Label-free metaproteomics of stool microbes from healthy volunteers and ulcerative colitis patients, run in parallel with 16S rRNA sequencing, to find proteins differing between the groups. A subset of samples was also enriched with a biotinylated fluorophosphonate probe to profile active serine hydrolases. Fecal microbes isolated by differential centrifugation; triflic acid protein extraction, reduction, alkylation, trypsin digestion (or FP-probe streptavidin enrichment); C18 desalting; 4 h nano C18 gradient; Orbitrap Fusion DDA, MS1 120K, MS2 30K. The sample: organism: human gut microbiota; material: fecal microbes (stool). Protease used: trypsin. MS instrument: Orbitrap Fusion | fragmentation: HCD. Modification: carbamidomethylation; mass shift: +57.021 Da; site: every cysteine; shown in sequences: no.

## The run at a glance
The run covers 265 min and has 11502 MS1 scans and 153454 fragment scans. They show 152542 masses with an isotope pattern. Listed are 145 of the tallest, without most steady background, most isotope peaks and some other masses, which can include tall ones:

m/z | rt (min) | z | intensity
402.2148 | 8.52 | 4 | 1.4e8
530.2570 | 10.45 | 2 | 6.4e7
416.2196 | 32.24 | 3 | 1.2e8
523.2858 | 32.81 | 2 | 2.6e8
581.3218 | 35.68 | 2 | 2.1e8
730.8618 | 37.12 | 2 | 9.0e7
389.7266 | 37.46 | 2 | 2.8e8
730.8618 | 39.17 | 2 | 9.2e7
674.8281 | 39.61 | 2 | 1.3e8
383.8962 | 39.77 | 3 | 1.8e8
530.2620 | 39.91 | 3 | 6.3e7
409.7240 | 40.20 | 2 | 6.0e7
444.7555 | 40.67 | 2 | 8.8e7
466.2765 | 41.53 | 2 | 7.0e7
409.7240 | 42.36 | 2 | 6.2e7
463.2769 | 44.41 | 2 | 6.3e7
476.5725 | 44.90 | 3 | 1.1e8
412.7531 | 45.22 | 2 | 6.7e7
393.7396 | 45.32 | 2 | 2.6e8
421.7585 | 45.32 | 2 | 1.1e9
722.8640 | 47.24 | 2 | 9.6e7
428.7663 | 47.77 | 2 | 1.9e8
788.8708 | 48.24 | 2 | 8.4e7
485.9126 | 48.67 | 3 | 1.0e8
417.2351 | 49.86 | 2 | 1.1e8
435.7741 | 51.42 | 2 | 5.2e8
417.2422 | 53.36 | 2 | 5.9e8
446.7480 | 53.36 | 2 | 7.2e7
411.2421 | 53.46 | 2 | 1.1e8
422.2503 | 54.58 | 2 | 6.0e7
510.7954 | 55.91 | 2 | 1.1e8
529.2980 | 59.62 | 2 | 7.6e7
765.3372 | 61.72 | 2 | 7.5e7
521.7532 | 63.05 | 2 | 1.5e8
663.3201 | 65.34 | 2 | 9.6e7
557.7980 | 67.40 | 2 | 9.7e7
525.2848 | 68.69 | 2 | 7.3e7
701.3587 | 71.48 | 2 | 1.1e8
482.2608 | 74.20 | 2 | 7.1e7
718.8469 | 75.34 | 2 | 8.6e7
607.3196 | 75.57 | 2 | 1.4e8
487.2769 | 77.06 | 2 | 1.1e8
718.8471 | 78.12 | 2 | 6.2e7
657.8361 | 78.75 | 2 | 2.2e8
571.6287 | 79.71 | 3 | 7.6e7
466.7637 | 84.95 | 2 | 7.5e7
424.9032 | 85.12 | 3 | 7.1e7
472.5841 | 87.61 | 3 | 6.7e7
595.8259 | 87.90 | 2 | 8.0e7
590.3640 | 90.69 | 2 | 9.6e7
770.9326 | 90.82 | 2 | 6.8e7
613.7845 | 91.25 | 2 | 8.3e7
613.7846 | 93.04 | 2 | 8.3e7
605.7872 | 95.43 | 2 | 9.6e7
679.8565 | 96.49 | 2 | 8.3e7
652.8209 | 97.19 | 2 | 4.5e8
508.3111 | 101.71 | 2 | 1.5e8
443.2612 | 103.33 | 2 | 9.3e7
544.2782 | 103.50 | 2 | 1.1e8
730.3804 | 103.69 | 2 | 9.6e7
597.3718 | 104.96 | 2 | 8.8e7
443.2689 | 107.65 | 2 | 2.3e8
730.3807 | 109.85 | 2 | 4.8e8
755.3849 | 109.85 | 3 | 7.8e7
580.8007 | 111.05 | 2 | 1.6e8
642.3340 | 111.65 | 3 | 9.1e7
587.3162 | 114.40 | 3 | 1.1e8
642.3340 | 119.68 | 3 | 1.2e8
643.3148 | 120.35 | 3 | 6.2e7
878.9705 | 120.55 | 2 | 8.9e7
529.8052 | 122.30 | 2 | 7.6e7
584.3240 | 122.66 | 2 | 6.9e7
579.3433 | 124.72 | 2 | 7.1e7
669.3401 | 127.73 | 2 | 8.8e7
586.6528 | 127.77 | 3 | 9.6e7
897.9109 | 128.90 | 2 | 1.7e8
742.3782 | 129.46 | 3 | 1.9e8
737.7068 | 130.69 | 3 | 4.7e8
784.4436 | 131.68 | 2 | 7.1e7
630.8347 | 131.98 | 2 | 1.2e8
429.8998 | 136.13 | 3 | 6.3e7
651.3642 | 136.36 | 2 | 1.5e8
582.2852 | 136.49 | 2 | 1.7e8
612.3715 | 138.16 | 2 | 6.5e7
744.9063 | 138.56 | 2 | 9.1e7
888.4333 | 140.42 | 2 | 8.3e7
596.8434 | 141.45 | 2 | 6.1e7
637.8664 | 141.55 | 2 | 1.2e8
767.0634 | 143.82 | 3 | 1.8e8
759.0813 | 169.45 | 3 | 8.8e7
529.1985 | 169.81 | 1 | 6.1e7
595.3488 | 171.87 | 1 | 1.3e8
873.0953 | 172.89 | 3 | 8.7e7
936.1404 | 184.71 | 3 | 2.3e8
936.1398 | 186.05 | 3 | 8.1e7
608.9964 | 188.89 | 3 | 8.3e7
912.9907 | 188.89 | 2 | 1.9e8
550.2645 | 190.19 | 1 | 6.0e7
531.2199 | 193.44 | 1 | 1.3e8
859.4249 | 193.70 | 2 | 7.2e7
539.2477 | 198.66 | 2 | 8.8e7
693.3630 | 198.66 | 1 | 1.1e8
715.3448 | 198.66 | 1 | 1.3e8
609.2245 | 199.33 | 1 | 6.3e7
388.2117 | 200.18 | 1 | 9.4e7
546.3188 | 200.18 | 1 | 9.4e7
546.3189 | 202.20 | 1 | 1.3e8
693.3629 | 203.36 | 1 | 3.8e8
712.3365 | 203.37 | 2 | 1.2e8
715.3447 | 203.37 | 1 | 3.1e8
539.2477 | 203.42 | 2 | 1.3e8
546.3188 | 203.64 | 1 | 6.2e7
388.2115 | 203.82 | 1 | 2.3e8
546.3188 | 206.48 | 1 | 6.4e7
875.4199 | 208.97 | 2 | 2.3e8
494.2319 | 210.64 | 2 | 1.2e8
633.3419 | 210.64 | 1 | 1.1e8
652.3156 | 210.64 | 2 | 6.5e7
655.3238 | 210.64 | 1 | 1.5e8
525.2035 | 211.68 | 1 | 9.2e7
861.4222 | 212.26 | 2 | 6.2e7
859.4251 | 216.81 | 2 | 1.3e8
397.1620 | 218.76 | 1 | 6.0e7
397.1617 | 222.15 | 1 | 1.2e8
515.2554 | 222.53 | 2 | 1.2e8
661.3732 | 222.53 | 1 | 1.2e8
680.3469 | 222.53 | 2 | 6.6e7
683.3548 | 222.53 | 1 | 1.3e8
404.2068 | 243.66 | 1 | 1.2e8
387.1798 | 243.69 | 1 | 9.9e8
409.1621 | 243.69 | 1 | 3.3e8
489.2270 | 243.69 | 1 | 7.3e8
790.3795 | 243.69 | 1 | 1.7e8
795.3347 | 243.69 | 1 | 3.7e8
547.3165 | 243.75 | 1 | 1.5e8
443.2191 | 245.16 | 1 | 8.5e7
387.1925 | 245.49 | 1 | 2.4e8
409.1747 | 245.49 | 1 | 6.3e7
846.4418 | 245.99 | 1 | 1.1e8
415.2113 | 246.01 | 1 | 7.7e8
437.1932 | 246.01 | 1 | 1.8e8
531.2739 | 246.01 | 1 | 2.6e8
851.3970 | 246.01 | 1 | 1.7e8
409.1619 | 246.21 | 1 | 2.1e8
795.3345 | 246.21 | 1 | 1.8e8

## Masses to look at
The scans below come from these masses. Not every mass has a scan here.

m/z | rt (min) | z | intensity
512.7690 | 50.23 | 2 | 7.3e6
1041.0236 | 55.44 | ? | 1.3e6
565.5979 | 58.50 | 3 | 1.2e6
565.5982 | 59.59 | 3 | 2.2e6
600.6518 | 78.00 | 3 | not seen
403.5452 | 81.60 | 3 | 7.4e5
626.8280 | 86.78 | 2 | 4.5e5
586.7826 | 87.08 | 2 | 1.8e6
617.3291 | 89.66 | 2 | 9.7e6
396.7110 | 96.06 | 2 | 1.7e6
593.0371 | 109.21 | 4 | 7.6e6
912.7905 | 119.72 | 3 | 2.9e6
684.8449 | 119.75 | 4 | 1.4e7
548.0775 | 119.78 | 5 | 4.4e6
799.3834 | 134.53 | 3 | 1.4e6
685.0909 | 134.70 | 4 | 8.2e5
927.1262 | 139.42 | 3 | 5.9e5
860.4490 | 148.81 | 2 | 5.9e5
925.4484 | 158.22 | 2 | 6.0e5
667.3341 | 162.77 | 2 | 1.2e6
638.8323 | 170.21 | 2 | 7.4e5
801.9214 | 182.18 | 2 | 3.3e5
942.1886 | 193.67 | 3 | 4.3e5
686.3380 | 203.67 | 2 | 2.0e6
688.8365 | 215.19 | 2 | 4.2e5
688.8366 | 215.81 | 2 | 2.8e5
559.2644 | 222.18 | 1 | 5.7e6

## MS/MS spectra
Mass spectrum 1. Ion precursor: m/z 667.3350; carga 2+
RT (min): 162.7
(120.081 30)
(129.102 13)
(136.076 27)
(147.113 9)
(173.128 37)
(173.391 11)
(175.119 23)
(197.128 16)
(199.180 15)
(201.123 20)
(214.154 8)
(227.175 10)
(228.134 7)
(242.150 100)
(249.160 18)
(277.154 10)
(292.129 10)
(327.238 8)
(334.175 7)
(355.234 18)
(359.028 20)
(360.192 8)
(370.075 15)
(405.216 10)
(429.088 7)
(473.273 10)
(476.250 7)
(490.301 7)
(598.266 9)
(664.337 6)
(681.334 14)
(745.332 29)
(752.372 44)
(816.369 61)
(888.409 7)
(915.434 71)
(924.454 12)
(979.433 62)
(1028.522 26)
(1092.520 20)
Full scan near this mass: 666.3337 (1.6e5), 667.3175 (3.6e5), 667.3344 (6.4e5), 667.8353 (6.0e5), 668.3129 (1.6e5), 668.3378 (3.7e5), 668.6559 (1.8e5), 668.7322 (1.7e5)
Ion assignments:
ion	m/z
y1 +R	175.119
y4 +EM(+15.99)F	598.266
y5 +F	745.332
y6 +A	816.369
y7 +Y	979.433
y8 +L	1092.520
b3 +GAI	242.150
b4 +L	355.234
y5-CH4SO	681.334
y6-CH4SO	752.372
y7-CH4SO	915.434
y8-CH4SO	1028.522
a3	214.154
a4	327.238
internal-IL-CO	199.180
internal-IL	227.175
internal-LY-CO	249.160
internal-LY	277.154
imm. F	120.081
imm. Y	136.076
Possible peptides:
  GAILYAFEM(+15.99)FR | confident, 99%

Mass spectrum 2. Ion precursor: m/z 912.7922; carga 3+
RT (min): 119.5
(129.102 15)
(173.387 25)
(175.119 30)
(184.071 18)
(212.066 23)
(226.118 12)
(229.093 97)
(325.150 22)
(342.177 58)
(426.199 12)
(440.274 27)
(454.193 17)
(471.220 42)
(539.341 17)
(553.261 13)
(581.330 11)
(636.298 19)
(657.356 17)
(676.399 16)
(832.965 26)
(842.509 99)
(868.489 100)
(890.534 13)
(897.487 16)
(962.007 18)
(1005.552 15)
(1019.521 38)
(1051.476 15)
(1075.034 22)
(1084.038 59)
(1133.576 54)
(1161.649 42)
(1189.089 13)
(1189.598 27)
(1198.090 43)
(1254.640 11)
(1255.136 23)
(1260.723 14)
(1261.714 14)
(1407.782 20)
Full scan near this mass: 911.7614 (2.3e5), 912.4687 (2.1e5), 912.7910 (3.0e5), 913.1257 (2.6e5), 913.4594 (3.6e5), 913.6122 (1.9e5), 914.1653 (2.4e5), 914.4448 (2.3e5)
Ion assignments:
ion	m/z
y1 +R	175.119
y3 +HK	440.274
y4 +V	539.341
y5 +H	676.399
y7 +TI	890.534
y8 +D	1005.552
y10 +GV	1161.649
y10++	581.330
y11 +V	1260.723
y12 +F	1407.782
y15++ +GSL	832.965
y16++ +E	897.487
y17++ +E	962.007
y18++ +D	1019.521
y19++ +E	1084.038
y20++ +V	1133.576
y21++ +E	1198.090
y22++ +L	1254.640
b2 +NN	229.093
b3 +L	342.177
b4 +E	471.220
y19-H2O++	1075.034
y21-H2O++	1189.089
b2-NH3	212.066
b3-NH3	325.150
b4-NH3	454.193
b5-NH3	553.261
y21-H2O++ iso1	1189.598
y22++ iso1	1255.136
Possible peptides:
  NNLEVEDEEGSLFVGVDTIHVHKR | confident, 99%

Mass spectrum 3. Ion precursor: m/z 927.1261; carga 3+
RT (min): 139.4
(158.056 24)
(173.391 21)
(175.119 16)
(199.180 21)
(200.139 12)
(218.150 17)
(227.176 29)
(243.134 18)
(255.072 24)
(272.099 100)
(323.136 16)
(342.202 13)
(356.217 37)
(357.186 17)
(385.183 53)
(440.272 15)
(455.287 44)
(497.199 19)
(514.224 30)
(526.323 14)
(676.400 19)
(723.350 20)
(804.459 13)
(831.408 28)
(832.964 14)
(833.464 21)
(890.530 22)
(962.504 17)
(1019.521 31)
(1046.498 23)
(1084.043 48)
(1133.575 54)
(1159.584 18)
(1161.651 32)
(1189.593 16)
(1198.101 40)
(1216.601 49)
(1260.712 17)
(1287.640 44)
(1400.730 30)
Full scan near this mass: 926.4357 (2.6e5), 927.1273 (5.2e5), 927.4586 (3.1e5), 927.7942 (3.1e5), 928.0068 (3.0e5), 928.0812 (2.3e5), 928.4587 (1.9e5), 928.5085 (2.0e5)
Against scan 2, this peptide measures about 43.00 Da heavier. Shared peaks include scan 2's y7, y10, y11, y15++, y18++, y19++, y20++ and y21++. Moved by the same mass: scan 2's b2 to 272.099, b3 to 385.183, b4 to 514.224.
Ion assignments:
ion	m/z
y1 +R	175.119
y3 +HK	440.272
y5 +HV	676.400
y7 +TI	890.530
y10 +GVD	1161.651
y11 +V	1260.712
y14++ +SLF	804.459
y15++ +G	832.964
y18++ +DEE	1019.521
y19++ +E	1084.043
y20++ +V	1133.575
y21++ +E	1198.101
b1 +(+43.01)-N	158.056
b2 +N	272.099
b3 +L	385.183
b4 +E	514.224
y21-NH3++	1189.593
b2-NH3	255.072
b4-NH3	497.199
a3	357.186
internal-LE	243.134
internal-LEV	342.202
y15++ iso1	833.464
Possible peptides:
  (+43.01)-NNLEVEDEEGSLFVGVDTIHVHKR | likely, 80%

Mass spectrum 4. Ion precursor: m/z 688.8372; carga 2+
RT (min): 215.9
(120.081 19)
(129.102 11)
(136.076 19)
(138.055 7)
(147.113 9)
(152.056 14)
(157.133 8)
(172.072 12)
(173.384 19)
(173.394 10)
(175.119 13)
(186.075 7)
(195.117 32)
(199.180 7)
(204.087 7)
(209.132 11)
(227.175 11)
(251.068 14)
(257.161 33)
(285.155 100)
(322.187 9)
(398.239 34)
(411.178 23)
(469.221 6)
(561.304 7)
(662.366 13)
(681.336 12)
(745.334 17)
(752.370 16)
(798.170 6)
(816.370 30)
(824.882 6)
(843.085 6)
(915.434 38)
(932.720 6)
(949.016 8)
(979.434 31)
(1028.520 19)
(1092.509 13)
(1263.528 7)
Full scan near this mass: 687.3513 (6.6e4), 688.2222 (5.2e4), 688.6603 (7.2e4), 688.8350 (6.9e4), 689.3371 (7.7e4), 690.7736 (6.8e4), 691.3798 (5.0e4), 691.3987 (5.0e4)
Relative to scan 1, the neutral mass is about 43.00 Da heavier. The peaks in common include scan 1's y1, y5, y6, y7 and y8. Moved by the same mass: scan 1's b3 to 285.155, b4 to 398.239.
Ion assignments:
ion	m/z
y1 +R	175.119
y2 +F	322.187
y3 +M(+15.99)	469.221
y5 +FE	745.334
y6 +A	816.370
y7 +Y	979.434
y8 +L	1092.509
b2 +(+43.01)-GA	172.072
b3 +I	285.155
b4 +L	398.239
b5 +Y	561.304
y5-CH4SO	681.336
y6-CH4SO	752.370
y7-CH4SO	915.434
y8-CH4SO	1028.520
a3	257.161
internal-IL-CO	199.180
internal-IL	227.175
imm. F	120.081
imm. Y	136.076
Possible peptides:
  (+43.01)-GAILYAFEM(+15.99)FR | probable, 90%

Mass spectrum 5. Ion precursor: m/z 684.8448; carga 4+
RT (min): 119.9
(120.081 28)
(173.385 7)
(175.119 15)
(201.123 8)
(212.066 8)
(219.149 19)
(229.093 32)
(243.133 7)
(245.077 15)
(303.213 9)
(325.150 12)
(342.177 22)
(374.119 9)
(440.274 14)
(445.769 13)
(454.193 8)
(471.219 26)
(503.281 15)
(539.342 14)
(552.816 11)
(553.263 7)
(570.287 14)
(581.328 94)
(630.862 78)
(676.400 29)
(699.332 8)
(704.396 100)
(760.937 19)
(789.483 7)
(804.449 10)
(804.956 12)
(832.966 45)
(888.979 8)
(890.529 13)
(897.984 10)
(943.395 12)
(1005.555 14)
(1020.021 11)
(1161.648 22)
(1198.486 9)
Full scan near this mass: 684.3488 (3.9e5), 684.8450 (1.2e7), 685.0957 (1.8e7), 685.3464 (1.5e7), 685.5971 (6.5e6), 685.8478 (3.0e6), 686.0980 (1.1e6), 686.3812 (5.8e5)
The same neutral mass as scan 2, in a different charge state and at about the same time. Shared peaks include that scan's y3, y4, y5, y7, y8, y10, y10++ and y15++.
Ion assignments:
ion	m/z
y1 +R	175.119
y2 +K	303.213
y3 +H	440.274
y4 +V	539.342
y5 +H	676.400
y6 +I	789.483
y7 +T	890.529
y7++	445.769
y8 +D	1005.555
y8++	503.281
y9++ +V	552.816
y10 +G	1161.648
y10++	581.328
y11++ +V	630.862
y12++ +F	704.396
y13++ +L	760.937
y14++ +S	804.449
y15++ +G	832.966
b2 +NN	229.093
b3 +L	342.177
b4 +E	471.219
b5 +V	570.287
b6 +E	699.332
b8 +DE	943.395
y16-NH3++	888.979
b2-NH3	212.066
b3-NH3	325.150
b4-NH3	454.193
b5-NH3	553.263
b11-H2O	1198.486
internal-SL	201.123
internal-LE	243.133
internal-ED	245.077
internal-EDE	374.119
imm. F	120.081
y14++ iso1	804.956
Possible peptides:
  NNLEVEDEEGSLFVGVDTIHVHKR | confident, 99%

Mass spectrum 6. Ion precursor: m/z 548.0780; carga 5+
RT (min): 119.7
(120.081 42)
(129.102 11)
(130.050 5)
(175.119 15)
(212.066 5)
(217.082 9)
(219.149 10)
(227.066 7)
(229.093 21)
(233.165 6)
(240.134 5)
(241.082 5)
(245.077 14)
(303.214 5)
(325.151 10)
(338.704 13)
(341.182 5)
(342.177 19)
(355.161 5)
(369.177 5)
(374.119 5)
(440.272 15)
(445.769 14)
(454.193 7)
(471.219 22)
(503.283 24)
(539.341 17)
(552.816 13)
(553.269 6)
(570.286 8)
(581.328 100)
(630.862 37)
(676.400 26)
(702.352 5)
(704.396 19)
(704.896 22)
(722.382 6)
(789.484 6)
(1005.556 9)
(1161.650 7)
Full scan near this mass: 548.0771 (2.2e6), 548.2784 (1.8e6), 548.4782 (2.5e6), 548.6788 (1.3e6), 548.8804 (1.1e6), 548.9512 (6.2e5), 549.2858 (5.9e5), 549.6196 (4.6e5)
The same neutral mass as scan 2, at another charge and at about the same time. Recurring here: scan 2's b4, y1, y3, y4, y5, y8, y10 and y10++.
Ion assignments:
ion	m/z
y1 +R	175.119
y2 +K	303.214
y3 +H	440.272
y4 +V	539.341
y5 +H	676.400
y5++	338.704
y6 +I	789.484
y7++ +T	445.769
y8 +D	1005.556
y8++	503.283
y9++ +V	552.816
y10 +G	1161.650
y10++	581.328
y11++ +V	630.862
y12++ +F	704.396
b2 +NN	229.093
b3 +L	342.177
b4 +E	471.219
b5 +V	570.286
b2-NH3	212.066
b3-NH3	325.151
b4-NH3	454.193
internal-DT	217.082
internal-ED-H2O	227.066
internal-ED	245.077
internal-EDE	374.119
imm. F	120.081
y12++ iso1	704.896
Possible peptides:
  NNLEVEDEEGSLFVGVDTIHVHKR | confident, 99%

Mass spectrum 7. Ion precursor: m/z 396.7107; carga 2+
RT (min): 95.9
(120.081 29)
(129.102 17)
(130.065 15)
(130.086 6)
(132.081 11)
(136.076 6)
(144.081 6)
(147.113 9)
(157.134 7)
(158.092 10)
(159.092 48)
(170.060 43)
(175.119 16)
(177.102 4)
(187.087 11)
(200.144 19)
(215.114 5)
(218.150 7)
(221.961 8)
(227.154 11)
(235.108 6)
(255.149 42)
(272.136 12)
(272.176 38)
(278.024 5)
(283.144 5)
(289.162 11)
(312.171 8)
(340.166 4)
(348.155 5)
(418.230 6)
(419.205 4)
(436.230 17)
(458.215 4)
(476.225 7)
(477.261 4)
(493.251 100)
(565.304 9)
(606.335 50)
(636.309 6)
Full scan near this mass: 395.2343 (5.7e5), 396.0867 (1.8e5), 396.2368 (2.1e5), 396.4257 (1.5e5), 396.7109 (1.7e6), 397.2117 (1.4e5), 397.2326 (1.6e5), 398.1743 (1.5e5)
Ion assignments:
ion	m/z
y1 +R	175.119
y3 +GG	289.162
y4 +F	436.230
y5 +G	493.251
y6 +L	606.335
y1-NH3	158.092
y2-NH3	215.114
y3-NH3	272.136
y4-NH3	419.205
y5-NH3	476.225
a2	272.176
imm. F	120.081
imm. W	159.092
Possible peptides:
  WLGFGGR | confident, 99%

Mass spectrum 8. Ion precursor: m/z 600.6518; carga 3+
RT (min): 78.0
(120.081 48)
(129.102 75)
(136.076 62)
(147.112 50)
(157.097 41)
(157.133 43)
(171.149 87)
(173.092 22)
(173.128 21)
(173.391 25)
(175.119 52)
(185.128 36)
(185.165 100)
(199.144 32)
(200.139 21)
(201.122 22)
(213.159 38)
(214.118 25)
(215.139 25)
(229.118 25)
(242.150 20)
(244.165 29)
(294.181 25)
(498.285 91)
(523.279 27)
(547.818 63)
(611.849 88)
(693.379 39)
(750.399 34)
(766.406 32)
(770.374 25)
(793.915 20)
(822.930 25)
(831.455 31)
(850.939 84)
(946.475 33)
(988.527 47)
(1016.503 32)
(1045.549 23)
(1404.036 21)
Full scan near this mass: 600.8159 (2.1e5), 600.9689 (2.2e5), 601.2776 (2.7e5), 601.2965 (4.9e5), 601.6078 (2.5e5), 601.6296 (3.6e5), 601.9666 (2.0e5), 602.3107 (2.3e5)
Ion assignments:
ion	m/z
y1 +R	175.119
y8++	498.285
y9++ +V	547.818
y10++ +Q	611.849
y11++ +Y	693.379
y12++ +N	750.399
y13++ +S	793.915
y15++ +GG	850.939
b2 +VG	157.097
b3 +G	214.118
a2	129.102
imm. Y	136.076
Possible peptides:
  VGGSNYQVPVE(+14.02)VRPER | unlikely, 35%
  VGGSNYQVPVEVRPE(+14.02)R | unlikely, 35%
  VGGSNYQVPVEVR(+14.02)PER | unlikely, 10%

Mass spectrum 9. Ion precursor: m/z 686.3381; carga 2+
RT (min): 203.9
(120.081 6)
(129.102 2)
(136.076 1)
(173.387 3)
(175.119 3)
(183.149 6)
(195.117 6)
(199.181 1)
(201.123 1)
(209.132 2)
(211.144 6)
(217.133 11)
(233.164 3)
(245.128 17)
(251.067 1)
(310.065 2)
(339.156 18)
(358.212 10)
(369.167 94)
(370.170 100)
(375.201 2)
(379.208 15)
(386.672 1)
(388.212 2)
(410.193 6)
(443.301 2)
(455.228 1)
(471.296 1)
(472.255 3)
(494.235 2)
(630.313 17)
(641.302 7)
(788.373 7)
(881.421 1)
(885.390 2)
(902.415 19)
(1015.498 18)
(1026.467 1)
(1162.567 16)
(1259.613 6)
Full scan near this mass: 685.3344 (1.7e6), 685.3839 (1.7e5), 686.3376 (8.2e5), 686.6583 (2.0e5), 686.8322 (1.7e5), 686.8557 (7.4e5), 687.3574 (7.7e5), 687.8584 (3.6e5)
Ion assignments:
ion	m/z
y1 +R	175.119
y3 +GF	379.208
y4 +D	494.235
y5 +F	641.302
y6 +F	788.373
y8 +TH	1026.467
imm. F	120.081
Possible peptides:
  VPFTHFFDGFR isolated at M+2 | likely, 80%

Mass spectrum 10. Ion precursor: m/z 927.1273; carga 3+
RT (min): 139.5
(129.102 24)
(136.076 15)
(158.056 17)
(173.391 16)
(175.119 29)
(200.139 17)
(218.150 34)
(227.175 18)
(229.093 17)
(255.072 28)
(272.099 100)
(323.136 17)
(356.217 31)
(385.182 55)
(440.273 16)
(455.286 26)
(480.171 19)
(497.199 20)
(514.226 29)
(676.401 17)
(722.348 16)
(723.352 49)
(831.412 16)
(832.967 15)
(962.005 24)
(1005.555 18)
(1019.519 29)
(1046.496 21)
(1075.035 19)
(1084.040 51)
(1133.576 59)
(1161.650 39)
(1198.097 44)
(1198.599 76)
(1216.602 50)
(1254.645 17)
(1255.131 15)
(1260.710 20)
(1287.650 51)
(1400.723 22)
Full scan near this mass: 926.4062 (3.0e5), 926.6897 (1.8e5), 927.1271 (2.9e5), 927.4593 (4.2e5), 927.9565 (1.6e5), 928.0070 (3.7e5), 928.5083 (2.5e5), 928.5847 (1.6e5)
Relative to scan 2, the neutral mass is about 43.01 Da heavier. The peaks in common include that scan's y11, y15++, y17++, y18++, y19++, y20++, y21++ and y22++. Shifted by that mass: scan 2's b2 to 272.099, b3 to 385.182, b4 to 514.226.
Ion assignments:
ion	m/z
y1 +R	175.119
y3 +HK	440.273
y5 +HV	676.401
y8 +DTI	1005.555
y10 +GV	1161.650
y11 +V	1260.710
y15++	832.967
y17++ +EE	962.005
y18++ +D	1019.519
y19++ +E	1084.040
y20++ +V	1133.576
y21++ +E	1198.097
y22++ +L	1254.645
b1 +(+43.01)-N	158.056
b2 +N	272.099
b3 +L	385.182
b4 +E	514.226
y19-H2O++	1075.035
b2-NH3	255.072
b4-NH3	497.199
y21++ iso1	1198.599
Possible peptides:
  (+43.01)-NNLEVEDEEGSLFVGVDTIHVHKR | likely, 75%

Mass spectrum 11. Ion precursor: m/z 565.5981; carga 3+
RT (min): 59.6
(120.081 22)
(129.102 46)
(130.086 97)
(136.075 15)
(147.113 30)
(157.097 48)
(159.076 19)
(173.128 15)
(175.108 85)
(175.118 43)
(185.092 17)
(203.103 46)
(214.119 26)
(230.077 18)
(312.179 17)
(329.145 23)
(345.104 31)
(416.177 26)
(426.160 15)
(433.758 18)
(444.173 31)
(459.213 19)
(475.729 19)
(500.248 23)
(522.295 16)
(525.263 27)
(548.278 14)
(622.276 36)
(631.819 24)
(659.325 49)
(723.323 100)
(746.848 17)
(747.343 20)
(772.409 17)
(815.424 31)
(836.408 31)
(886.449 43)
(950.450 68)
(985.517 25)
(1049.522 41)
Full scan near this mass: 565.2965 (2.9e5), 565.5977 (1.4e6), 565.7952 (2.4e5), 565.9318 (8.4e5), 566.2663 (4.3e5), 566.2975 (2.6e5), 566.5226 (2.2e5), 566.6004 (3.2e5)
Ion assignments:
ion	m/z
y1 +R	175.118
y2 +H	312.179
y3 +M(+15.99)	459.213
y4 +Y	622.276
y5 +T	723.323
y6 +I	836.408
y7 +N	950.450
y7++	475.729
y8 +V	1049.522
y8++	525.263
y11++ +GGV	631.819
y13++ +DD	746.848
b2 +TT	203.103
y5-CH4SO	659.325
y6-CH4SO	772.409
y7-CH4SO	886.449
y8-CH4SO	985.517
b2-H2O	185.092
a2	175.108
internal-GV-CO	129.102
internal-GV	157.097
internal-VN	214.119
internal-DGG	230.077
internal-DGGV	329.145
internal-DDGG	345.104
imm. Y	136.075
y13++ iso1	747.343
Possible peptides:
  TTDDGGVVNITYM(+15.99)HR | confident, 99%

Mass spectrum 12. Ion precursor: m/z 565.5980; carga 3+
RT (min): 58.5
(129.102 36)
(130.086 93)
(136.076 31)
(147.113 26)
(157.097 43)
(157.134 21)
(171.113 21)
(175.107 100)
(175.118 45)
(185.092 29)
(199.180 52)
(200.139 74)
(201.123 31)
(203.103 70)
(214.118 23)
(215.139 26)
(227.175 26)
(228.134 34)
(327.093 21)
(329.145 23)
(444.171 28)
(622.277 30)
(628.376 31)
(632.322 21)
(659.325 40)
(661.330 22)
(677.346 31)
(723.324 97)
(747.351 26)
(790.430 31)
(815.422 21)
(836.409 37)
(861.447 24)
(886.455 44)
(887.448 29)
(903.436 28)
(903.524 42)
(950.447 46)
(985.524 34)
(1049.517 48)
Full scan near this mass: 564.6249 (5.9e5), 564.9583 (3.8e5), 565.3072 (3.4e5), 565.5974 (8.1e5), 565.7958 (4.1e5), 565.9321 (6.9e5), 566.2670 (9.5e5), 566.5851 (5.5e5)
Same precursor as scan 11. The peaks in common include scan 11's b2, y1, y4, y5, y6, y7 and y8.
Ion assignments:
ion	m/z
y1 +R	175.118
y4 +YM(+15.99)H	622.277
y5 +T	723.324
y6 +I	836.409
y7 +N	950.447
y8 +V	1049.517
b2 +TT	203.103
y5-CH4SO	659.325
y7-CH4SO	886.455
y8-CH4SO	985.524
b2-H2O	185.092
a2	175.107
internal-GGV	214.118
internal-DGGV	329.145
imm. Y	136.076
Possible peptides:
  TTDDGGVVNITYM(+15.99)HR | confident, 99%

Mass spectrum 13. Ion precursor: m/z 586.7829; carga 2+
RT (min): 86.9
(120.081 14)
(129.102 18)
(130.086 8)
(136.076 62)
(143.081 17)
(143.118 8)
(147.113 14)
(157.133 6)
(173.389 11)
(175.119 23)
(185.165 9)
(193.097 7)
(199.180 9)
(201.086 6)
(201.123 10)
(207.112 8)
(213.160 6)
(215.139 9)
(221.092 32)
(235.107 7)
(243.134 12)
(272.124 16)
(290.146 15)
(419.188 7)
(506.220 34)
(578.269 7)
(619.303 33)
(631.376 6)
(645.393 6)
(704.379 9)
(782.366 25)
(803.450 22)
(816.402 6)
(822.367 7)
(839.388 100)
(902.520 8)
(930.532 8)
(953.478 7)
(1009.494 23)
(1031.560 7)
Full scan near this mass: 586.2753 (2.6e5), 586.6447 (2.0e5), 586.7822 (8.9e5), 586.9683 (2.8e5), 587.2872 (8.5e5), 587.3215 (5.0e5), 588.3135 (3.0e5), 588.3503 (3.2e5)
Ion assignments:
ion	m/z
y1 +R	175.119
y2 +D	290.146
y3 +E	419.188
y4 +S	506.220
y5 +L	619.303
y6 +Y	782.366
y7 +G	839.388
y9 +GI	1009.494
b2 +YG	221.092
y7-NH3	822.367
a2	193.097
p-NH3++	578.269
internal-LS	201.123
imm. Y	136.076
Possible peptides:
  YGIGYLSEDR | confident, 99%

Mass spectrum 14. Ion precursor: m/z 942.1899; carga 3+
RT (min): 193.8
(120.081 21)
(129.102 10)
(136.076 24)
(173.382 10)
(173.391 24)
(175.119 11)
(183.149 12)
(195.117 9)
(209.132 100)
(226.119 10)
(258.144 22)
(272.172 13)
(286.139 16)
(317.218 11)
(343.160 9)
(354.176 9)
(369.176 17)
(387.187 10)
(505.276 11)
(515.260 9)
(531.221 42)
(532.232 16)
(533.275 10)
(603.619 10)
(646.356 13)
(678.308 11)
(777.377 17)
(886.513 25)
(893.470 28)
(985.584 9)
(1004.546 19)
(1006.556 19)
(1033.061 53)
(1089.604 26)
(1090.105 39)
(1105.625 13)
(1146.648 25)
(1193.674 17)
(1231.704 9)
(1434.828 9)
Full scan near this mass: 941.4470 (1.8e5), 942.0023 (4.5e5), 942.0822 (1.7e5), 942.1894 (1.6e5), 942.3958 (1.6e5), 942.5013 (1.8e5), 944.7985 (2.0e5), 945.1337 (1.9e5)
Ion assignments:
ion	m/z
y1 +R	175.119
y2 +P	272.172
y8	886.513
y9 +V	985.584
y11 +HA	1193.674
y13 +LQ	1434.828
y20++	1033.061
y21++ +L	1089.604
b6	533.275
b7 +L	646.356
b11	1004.546
b6-H2O	515.260
a6	505.276
internal-LGS	258.144
imm. F	120.081
imm. Y	136.076
y21++ iso1	1090.105
Possible peptides:
  GGFTGLLLGSTSQGLLQHAVGPVYVVPR isolated at M+1 | probable, 90%

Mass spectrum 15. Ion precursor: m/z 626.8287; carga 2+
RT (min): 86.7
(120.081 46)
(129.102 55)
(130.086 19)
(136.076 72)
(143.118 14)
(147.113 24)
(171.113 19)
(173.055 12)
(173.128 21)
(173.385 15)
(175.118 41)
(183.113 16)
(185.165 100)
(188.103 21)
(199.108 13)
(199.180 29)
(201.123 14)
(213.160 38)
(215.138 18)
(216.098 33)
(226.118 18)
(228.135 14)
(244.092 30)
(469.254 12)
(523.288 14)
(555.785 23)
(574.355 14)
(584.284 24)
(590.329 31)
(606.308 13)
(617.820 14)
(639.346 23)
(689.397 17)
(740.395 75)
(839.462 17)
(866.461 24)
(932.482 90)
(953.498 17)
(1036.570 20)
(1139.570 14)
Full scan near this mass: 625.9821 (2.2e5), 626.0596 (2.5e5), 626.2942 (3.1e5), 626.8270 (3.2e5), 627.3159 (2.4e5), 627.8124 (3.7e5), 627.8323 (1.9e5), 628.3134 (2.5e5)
Ion assignments:
ion	m/z
y1 +R	175.118
y5	639.346
y6 +T	740.395
y7 +V	839.462
y8 +N	953.498
y10 +GE	1139.570
b2 +LG	171.113
a2	143.118
p-H2O++	617.820
imm. Y	136.076
Possible peptides:
  LGENVTTYISR | confident, 99%

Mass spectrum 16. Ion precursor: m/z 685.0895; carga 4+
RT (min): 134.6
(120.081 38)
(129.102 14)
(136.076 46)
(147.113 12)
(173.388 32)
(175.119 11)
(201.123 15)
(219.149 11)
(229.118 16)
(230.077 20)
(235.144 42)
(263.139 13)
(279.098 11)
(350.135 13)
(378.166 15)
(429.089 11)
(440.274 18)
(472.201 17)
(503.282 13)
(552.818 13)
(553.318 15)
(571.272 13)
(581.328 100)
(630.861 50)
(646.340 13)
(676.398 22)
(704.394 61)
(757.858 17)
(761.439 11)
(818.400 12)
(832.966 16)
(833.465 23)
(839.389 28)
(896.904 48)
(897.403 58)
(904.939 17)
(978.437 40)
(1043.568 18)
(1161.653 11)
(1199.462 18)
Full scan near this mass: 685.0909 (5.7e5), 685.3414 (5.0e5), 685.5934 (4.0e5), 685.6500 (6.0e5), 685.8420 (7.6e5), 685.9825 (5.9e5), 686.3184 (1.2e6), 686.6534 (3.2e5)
Relative to scan 2, this peptide measures about 0.97 Da heavier. The peaks in common include scan 2's y1, y3, y5, y10, y10++ and y15++. Shifted by that mass: that scan's b4 to 472.201.
Ion assignments:
ion	m/z
y1 +R	175.119
y3 +HK	440.274
y5 +HV	676.398
y8++ +DTI	503.282
y9++ +V	552.818
y10 +G	1161.653
y10++	581.328
y11++ +V	630.861
y12++ +F	704.394
y15++ +GSL	832.966
b2 +N(+0.98)N	230.077
b4 +LE	472.201
b5 +V	571.272
b11-H2O	1199.462
internal-SL	201.123
internal-EV	229.118
imm. F	120.081
y9++ iso1	553.318
y15++ iso1	833.465
Possible peptides:
  N(+0.98)NLEVEDEEGSLFVGVDTIHVHKR | possible, 50%
  NN(+0.98)LEVEDEEGSLFVGVDTIHVHKR | possible, 45%

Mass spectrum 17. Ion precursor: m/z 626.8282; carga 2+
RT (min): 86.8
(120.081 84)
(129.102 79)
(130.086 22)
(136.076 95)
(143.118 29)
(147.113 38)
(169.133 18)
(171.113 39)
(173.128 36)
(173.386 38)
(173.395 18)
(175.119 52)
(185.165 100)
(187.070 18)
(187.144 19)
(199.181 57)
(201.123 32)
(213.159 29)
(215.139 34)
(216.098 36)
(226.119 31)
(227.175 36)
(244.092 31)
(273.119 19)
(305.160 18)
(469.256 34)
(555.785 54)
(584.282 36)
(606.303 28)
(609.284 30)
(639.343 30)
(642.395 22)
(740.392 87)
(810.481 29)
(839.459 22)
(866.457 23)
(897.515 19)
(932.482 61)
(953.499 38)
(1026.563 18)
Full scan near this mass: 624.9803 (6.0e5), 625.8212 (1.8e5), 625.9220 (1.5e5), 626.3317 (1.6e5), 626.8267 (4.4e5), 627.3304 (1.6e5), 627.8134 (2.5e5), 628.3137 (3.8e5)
Same precursor as scan 15 and at about the same time. Shared peaks include scan 15's b2, y1, y5, y6, y7 and y8.
Ion assignments:
ion	m/z
y1 +R	175.119
y5	639.343
y6 +T	740.392
y7 +V	839.459
y8 +N	953.499
b2 +LG	171.113
a2	143.118
imm. Y	136.076
Possible peptides:
  LGENVTTYISR | confident, 99%

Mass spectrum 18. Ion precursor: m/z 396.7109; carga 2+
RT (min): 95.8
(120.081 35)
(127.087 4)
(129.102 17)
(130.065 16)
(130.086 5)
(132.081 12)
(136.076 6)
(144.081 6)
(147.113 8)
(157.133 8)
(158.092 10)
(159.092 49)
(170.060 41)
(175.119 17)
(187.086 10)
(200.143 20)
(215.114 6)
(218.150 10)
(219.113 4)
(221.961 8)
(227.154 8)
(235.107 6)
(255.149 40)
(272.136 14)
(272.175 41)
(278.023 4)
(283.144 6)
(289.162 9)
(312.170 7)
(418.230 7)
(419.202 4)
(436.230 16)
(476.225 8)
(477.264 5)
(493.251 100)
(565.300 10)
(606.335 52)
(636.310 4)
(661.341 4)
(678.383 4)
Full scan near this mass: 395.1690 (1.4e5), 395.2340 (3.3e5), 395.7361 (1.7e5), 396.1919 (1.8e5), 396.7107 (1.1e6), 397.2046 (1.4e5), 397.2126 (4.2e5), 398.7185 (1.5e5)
Same precursor as scan 7 and at about the same time. Shared peaks include that scan's y1, y3, y4, y5 and y6.
Ion assignments:
ion	m/z
y1 +R	175.119
y3 +GG	289.162
y4 +F	436.230
y5 +G	493.251
y6 +L	606.335
y1-NH3	158.092
y2-NH3	215.114
y3-NH3	272.136
y4-NH3	419.202
y5-NH3	476.225
a2	272.175
imm. F	120.081
imm. W	159.092
Possible peptides:
  WLGFGGR | confident, 99%

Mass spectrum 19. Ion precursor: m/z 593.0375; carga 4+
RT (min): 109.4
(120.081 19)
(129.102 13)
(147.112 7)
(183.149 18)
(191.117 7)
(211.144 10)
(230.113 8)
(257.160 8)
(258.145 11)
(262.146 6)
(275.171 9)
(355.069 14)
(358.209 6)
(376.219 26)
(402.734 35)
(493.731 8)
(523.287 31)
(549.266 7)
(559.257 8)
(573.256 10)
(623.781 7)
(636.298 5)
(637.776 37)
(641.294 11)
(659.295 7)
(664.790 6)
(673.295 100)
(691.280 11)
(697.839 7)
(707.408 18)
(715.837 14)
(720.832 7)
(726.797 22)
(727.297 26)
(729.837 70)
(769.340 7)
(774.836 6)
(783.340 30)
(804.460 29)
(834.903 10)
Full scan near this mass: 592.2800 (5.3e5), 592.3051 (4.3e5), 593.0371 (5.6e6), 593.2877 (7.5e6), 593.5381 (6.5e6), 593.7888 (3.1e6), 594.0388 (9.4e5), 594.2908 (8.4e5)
Ion assignments:
ion	m/z
y1 +K	147.112
y2 +Q	275.171
y3 +T	376.219
y4 +F	523.287
y4++	262.146
y6 +LA	707.408
y7 +P	804.460
y7++	402.734
b5	549.266
b6 +S	636.298
b12++	691.280
b13++ +A	726.797
b14++ +L	783.340
y1-H2O	129.102
y2-H2O	257.160
y2-NH3	258.145
y3-H2O	358.209
internal-LP-CO	183.149
internal-LP	211.144
internal-TQ	230.113
imm. F	120.081
b13++ iso1	727.297
Possible peptides:
  KGDTFSCM(+15.99)VGH(+15.99)EALPLAFTQK | likely, 70%

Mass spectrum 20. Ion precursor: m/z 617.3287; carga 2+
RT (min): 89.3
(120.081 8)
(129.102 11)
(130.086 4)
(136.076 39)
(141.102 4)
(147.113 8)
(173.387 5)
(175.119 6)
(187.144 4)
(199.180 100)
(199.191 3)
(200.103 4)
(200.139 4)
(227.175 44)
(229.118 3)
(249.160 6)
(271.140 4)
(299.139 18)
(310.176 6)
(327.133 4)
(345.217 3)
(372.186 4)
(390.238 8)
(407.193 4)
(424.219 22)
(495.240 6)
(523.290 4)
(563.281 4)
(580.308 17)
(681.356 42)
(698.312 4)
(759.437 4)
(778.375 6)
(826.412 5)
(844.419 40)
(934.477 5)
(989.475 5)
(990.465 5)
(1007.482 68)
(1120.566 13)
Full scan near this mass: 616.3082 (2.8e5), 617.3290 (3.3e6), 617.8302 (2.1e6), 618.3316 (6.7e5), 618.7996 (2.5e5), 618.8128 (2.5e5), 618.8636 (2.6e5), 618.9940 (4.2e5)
Ion assignments:
ion	m/z
y1 +K	147.113
y2 +Y	310.176
y3 +N	424.219
y4 +V	523.290
y5 +G	580.308
y6 +T	681.356
y7 +Y	844.419
y8 +Y	1007.482
y9 +L	1120.566
b2 +IL	227.175
b3 +Y	390.238
y1-H2O	129.102
y1-NH3	130.086
y3-NH3	407.193
y5-NH3	563.281
y7-H2O	826.412
y8-H2O	989.475
y8-NH3	990.465
y8-H2O++	495.240
a2	199.180
internal-GVN	271.140
internal-YY-CO	299.139
internal-YY	327.133
internal-TGVN	372.186
imm. Y	136.076
Possible peptides:
  ILYYTGVNYK | confident, 99%

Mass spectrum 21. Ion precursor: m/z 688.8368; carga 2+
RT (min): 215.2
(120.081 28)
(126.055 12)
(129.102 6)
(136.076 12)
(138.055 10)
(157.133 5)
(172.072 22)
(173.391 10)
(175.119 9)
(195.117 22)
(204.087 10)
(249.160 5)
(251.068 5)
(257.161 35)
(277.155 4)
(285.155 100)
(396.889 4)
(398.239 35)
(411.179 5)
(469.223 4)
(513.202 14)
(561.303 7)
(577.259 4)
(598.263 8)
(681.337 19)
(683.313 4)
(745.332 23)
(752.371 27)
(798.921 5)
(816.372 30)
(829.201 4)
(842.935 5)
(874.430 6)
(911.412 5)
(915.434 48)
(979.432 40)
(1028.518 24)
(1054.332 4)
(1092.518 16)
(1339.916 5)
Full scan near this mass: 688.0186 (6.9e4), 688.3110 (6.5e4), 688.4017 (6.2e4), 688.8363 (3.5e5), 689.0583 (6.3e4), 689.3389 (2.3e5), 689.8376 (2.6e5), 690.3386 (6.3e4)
Same precursor as scan 4. Recurring here: scan 4's b4, b5, y1, y3, y5, y6, y7 and y8.
Ion assignments:
ion	m/z
y1 +R	175.119
y3 +M(+15.99)F	469.223
y4 +E	598.263
y5 +F	745.332
y6 +A	816.372
y7 +Y	979.432
y8 +L	1092.518
b2 +(+43.01)-GA	172.072
b3 +I	285.155
b4 +L	398.239
b5 +Y	561.303
y5-CH4SO	681.337
y6-CH4SO	752.371
y7-CH4SO	915.434
y8-CH4SO	1028.518
a3	257.161
internal-LY-CO	249.160
internal-LY	277.155
imm. F	120.081
imm. Y	136.076
Possible peptides:
  (+43.01)-GAILYAFEM(+15.99)FR | probable, 90%

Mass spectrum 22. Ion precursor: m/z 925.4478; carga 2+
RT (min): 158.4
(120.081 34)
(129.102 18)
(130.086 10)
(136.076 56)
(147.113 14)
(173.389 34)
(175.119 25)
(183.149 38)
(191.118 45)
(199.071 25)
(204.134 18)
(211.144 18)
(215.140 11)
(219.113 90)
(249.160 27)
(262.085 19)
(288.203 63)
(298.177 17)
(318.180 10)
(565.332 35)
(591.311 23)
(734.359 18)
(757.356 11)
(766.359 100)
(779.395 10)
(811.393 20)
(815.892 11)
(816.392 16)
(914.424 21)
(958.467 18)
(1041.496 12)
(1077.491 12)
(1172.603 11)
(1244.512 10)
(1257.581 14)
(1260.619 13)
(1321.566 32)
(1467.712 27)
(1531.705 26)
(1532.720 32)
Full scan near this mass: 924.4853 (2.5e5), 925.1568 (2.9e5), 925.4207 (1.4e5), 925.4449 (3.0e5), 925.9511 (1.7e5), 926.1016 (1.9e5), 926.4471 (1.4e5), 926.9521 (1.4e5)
Ion assignments:
ion	m/z
y1 +R	175.119
y2 +L	288.203
y5 +STD	591.311
y7 +GY	811.393
y8 +F	958.467
y11 +SEM(+15.99)	1321.566
y13 +PL	1531.705
y13++	766.359
y14++ +V	815.892
b2 +AF	219.113
b3 +V	318.180
y9-CH4SO	1041.496
y11-CH4SO	1257.581
y13-CH4SO	1467.712
y13-CH4SO++	734.359
y13-H2O++	757.356
a2	191.118
internal-PL-CO	183.149
internal-PL	211.144
internal-PLS	298.177
imm. F	120.081
imm. Y	136.076
y14++ iso1	816.392
y13 iso1	1532.720
Possible peptides:
  AFVPLSEM(+15.99)FGYSTDLR isolated at M+1 | confident, 99%

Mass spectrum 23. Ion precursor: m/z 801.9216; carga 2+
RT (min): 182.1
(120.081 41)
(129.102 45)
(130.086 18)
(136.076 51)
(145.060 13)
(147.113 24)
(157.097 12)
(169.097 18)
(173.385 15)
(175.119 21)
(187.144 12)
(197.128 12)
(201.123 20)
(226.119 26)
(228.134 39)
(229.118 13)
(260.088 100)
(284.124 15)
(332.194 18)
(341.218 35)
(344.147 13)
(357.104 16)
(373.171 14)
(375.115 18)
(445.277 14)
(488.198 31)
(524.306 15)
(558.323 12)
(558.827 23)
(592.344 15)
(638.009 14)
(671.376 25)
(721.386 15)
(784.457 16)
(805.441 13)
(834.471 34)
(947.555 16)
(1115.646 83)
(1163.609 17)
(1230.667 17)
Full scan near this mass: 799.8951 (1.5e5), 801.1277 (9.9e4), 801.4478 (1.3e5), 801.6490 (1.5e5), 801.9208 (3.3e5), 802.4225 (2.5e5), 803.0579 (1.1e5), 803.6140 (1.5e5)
Ion assignments:
ion	m/z
y1 +K	147.113
y3 +AN	332.194
y4 +I	445.277
y5 +F	592.344
y6 +E	721.386
y7 +I	834.471
y8 +I	947.555
y10 +PA	1115.646
y10++	558.323
y11 +D	1230.667
b2 +SG	145.060
b3 +D	260.088
b4 +L	373.171
b5 +D	488.198
y1-H2O	129.102
y1-NH3	130.086
internal-PA	169.097
internal-DL-CO	201.123
internal-DL	229.118
internal-DPA	284.124
internal-DLD	344.147
internal-PAIIE	524.306
internal-PAIIEF	671.376
imm. F	120.081
Possible peptides:
  SGDLDPAIIEFIANK | confident, 99%

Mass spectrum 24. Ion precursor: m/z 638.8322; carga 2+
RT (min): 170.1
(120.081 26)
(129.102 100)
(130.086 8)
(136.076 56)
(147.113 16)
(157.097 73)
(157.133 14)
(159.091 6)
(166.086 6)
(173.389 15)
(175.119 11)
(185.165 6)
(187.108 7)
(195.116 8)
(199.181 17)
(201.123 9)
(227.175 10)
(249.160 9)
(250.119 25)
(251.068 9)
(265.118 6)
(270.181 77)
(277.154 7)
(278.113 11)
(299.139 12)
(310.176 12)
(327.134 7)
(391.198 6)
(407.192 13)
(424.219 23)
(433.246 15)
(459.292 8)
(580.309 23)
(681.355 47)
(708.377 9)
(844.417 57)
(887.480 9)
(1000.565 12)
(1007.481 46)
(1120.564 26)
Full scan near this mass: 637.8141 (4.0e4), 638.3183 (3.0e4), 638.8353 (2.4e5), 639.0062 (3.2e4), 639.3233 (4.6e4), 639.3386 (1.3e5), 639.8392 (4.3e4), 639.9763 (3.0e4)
Compared with scan 20, the neutral mass is about 43.01 Da heavier. Shared peaks include scan 20's y1, y2, y3, y5, y6, y7, y8 and y9. Shifted by that mass: that scan's b2 to 270.181, b3 to 433.246.
Ion assignments:
ion	m/z
y1 +K	147.113
y2 +Y	310.176
y3 +N	424.219
y5 +GV	580.309
y6 +T	681.355
y7 +Y	844.417
y8 +Y	1007.481
y9 +L	1120.564
b1 +(+43.01)-I	157.097
b2 +L	270.181
b3 +Y	433.246
y1-NH3	130.086
y3-NH3	407.192
a1	129.102
internal-LY-CO	249.160
internal-NY-CO	250.119
internal-YT	265.118
internal-LY	277.154
internal-NY	278.113
internal-YY-CO	299.139
internal-YY	327.134
imm. Y	136.076
Possible peptides:
  (+43.01)-ILYYTGVNYK | probable, 90%

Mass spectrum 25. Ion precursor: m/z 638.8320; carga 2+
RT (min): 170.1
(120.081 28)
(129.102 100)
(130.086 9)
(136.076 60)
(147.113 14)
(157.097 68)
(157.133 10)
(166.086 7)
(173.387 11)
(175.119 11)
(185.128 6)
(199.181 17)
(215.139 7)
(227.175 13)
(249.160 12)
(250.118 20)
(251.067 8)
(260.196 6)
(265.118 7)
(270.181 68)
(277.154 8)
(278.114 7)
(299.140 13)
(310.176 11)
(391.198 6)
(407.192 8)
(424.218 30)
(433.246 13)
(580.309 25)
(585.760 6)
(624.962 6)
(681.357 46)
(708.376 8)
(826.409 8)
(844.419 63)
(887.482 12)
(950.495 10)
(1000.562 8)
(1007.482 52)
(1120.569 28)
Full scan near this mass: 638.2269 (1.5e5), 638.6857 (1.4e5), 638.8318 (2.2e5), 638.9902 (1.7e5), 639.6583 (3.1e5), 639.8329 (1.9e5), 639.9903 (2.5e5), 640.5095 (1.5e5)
Same precursor as scan 24 and at about the same time. The peaks in common include that scan's y1, y2, y3, y5, y6, y7, y8 and y9.
Ion assignments:
ion	m/z
y1 +K	147.113
y2 +Y	310.176
y3 +N	424.218
y5 +GV	580.309
y6 +T	681.357
y7 +Y	844.419
y8 +Y	1007.482
y9 +L	1120.569
b1 +(+43.01)-I	157.097
b2 +L	270.181
b3 +Y	433.246
y1-NH3	130.086
y3-NH3	407.192
y7-H2O	826.409
a1	129.102
internal-LY-CO	249.160
internal-NY-CO	250.118
internal-YT	265.118
internal-LY	277.154
internal-NY	278.114
imm. Y	136.076
Possible peptides:
  (+43.01)-ILYYTGVNYK | probable, 90%

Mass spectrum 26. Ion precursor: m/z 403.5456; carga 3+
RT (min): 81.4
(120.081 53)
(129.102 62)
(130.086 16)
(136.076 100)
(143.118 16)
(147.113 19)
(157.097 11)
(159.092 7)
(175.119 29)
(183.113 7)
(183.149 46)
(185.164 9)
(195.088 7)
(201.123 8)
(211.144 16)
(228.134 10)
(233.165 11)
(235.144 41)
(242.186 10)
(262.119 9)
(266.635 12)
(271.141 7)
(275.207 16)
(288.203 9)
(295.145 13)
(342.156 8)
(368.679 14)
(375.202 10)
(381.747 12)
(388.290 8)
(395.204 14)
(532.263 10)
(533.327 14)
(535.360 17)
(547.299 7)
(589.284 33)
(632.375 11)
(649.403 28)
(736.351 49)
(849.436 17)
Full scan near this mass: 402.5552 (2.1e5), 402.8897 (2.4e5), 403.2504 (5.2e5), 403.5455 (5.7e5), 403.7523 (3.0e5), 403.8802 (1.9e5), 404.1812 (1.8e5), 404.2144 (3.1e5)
Ion assignments:
ion	m/z
y1 +R	175.119
y3 +YG	395.204
y4 +H	532.263
y4++	266.635
y5 +G	589.284
y5++	295.145
y6 +F	736.351
y6++	368.679
y7 +L	849.436
a2	235.144
internal-PL-CO	183.149
internal-GH	195.088
internal-PL	211.144
internal-FGH	342.156
imm. F	120.081
imm. Y	136.076
Possible peptides:
  VYPLFGHYGR | confident, 99%

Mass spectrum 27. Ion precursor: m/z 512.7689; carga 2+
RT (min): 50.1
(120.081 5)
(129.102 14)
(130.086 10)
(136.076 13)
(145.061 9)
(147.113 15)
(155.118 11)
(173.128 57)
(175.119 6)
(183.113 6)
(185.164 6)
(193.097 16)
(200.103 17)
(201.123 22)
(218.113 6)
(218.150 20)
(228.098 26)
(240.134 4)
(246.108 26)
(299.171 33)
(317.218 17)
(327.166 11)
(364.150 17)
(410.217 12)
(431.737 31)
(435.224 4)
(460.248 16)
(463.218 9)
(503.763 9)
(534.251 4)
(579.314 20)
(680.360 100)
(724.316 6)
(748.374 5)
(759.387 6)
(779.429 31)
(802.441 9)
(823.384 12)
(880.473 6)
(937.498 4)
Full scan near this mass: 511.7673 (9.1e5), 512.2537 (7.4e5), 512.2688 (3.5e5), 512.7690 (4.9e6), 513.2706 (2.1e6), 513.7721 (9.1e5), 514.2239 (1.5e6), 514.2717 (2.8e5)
Ion assignments:
ion	m/z
y1 +K	147.113
y2 +A	218.150
y3 +V	317.218
y5 +FD	579.314
y6 +T	680.360
y7 +V	779.429
y8 +T	880.473
y9 +G	937.498
b2 +SG	145.061
b3 +T	246.108
y1-H2O	129.102
y1-NH3	130.086
y2-NH3	201.123
y8-H2O++	431.737
y9-H2O++	460.248
b3-H2O	228.098
b4-H2O	327.166
a3	218.113
p-H2O++	503.763
internal-TFD	364.150
internal-VTFD	463.218
imm. F	120.081
Possible peptides:
  SGTVTFDVAK | confident, 99%

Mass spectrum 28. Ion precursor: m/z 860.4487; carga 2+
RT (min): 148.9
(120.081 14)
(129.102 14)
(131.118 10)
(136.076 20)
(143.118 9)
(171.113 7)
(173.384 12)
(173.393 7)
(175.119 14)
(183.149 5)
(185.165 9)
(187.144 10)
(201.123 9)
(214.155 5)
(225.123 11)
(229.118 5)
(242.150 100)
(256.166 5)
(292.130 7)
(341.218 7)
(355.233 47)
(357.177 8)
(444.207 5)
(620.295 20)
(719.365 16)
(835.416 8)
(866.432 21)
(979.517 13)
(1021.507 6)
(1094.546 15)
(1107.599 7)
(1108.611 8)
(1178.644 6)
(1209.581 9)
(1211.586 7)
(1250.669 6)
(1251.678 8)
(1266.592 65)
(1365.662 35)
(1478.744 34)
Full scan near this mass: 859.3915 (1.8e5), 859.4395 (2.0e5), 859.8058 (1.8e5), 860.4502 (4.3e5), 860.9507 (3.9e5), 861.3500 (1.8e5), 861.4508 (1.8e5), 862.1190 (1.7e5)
Ion assignments:
ion	m/z
y1 +R	175.119
y5	620.295
y6 +V	719.365
y7 +F	866.432
y8 +L	979.517
y9 +D	1094.546
y10 +D	1209.581
y11 +G	1266.592
y12 +V	1365.662
y13 +L	1478.744
b2 +LQ	242.150
b3 +L	355.233
b2-NH3	225.123
a2	214.155
internal-VT	201.123
internal-DL	229.118
internal-QLV	341.218
imm. F	120.081
Possible peptides:
  LQLVGDDLFVTNTER | confident, 99%

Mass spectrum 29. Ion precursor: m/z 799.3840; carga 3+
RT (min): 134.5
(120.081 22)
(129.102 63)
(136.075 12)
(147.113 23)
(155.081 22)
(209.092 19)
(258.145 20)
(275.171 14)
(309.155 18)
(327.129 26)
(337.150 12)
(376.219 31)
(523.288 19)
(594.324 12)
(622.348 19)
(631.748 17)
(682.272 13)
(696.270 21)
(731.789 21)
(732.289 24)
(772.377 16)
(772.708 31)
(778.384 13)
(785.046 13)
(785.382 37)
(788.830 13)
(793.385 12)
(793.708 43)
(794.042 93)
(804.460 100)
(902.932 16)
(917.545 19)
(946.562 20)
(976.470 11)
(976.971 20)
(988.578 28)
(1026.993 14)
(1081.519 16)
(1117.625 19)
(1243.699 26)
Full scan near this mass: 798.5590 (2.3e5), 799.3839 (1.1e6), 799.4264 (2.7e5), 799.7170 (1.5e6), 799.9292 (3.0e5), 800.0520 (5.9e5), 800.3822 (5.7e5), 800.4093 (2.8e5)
Ion assignments:
ion	m/z
y1 +K	147.113
y2 +Q	275.171
y3 +T	376.219
y4 +F	523.288
y5 +A	594.324
y7 +PL	804.460
y8 +L	917.545
y9 +A	988.578
y10 +E	1117.625
y16++	902.932
y17++ +F	976.470
y18++ +T	1026.993
y1-H2O	129.102
y2-NH3	258.145
b3-NH3	327.129
b11-NH3++	631.748
b12-NH3++	696.270
b13-NH3++	731.789
p-H2O+++	793.385
p-NH3+++	793.708
imm. F	120.081
b13-NH3++ iso1	732.289
p-NH3+++ iso1	794.042
y17++ iso1	976.971
Possible peptides:
  (+43.01)-KGDTFSCM(+15.99)VGHEALPLAFTQK | likely, 75%

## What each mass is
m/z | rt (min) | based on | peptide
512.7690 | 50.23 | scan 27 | SGTVTFDVAK
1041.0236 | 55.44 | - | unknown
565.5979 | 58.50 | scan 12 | TTDDGGVVNITYM(+15.99)HR
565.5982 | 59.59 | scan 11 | TTDDGGVVNITYM(+15.99)HR
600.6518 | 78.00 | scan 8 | VGGSNYQVPVE(+14.02)VRPER (site uncertain)
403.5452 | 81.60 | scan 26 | VYPLFGHYGR
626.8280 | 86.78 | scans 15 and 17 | LGENVTTYISR
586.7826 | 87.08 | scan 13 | YGIGYLSEDR
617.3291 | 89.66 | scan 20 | ILYYTGVNYK
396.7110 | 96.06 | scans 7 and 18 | WLGFGGR
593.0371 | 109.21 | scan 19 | KGDTFSCM(+15.99)VGH(+15.99)EALPLAFTQK (uncertain)
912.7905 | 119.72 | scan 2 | NNLEVEDEEGSLFVGVDTIHVHKR
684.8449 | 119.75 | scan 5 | NNLEVEDEEGSLFVGVDTIHVHKR
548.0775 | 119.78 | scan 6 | NNLEVEDEEGSLFVGVDTIHVHKR
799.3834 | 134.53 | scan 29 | (+43.01)-KGDTFSCM(+15.99)VGHEALPLAFTQK (uncertain)
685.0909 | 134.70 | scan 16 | N(+0.98)NLEVEDEEGSLFVGVDTIHVHKR (site uncertain)
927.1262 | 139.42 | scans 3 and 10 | (+43.01)-NNLEVEDEEGSLFVGVDTIHVHKR (uncertain)
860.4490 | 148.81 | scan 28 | LQLVGDDLFVTNTER
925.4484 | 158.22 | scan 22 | AFVPLSEM(+15.99)FGYSTDLR isolated at M+1
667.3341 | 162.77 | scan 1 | GAILYAFEM(+15.99)FR
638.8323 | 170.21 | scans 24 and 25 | (+43.01)-ILYYTGVNYK
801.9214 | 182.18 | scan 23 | SGDLDPAIIEFIANK
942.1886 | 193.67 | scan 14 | GGFTGLLLGSTSQGLLQHAVGPVYVVPR isolated at M+1
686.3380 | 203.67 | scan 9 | VPFTHFFDGFR isolated at M+2 (uncertain)
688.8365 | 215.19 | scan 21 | (+43.01)-GAILYAFEM(+15.99)FR
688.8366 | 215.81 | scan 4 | (+43.01)-GAILYAFEM(+15.99)FR
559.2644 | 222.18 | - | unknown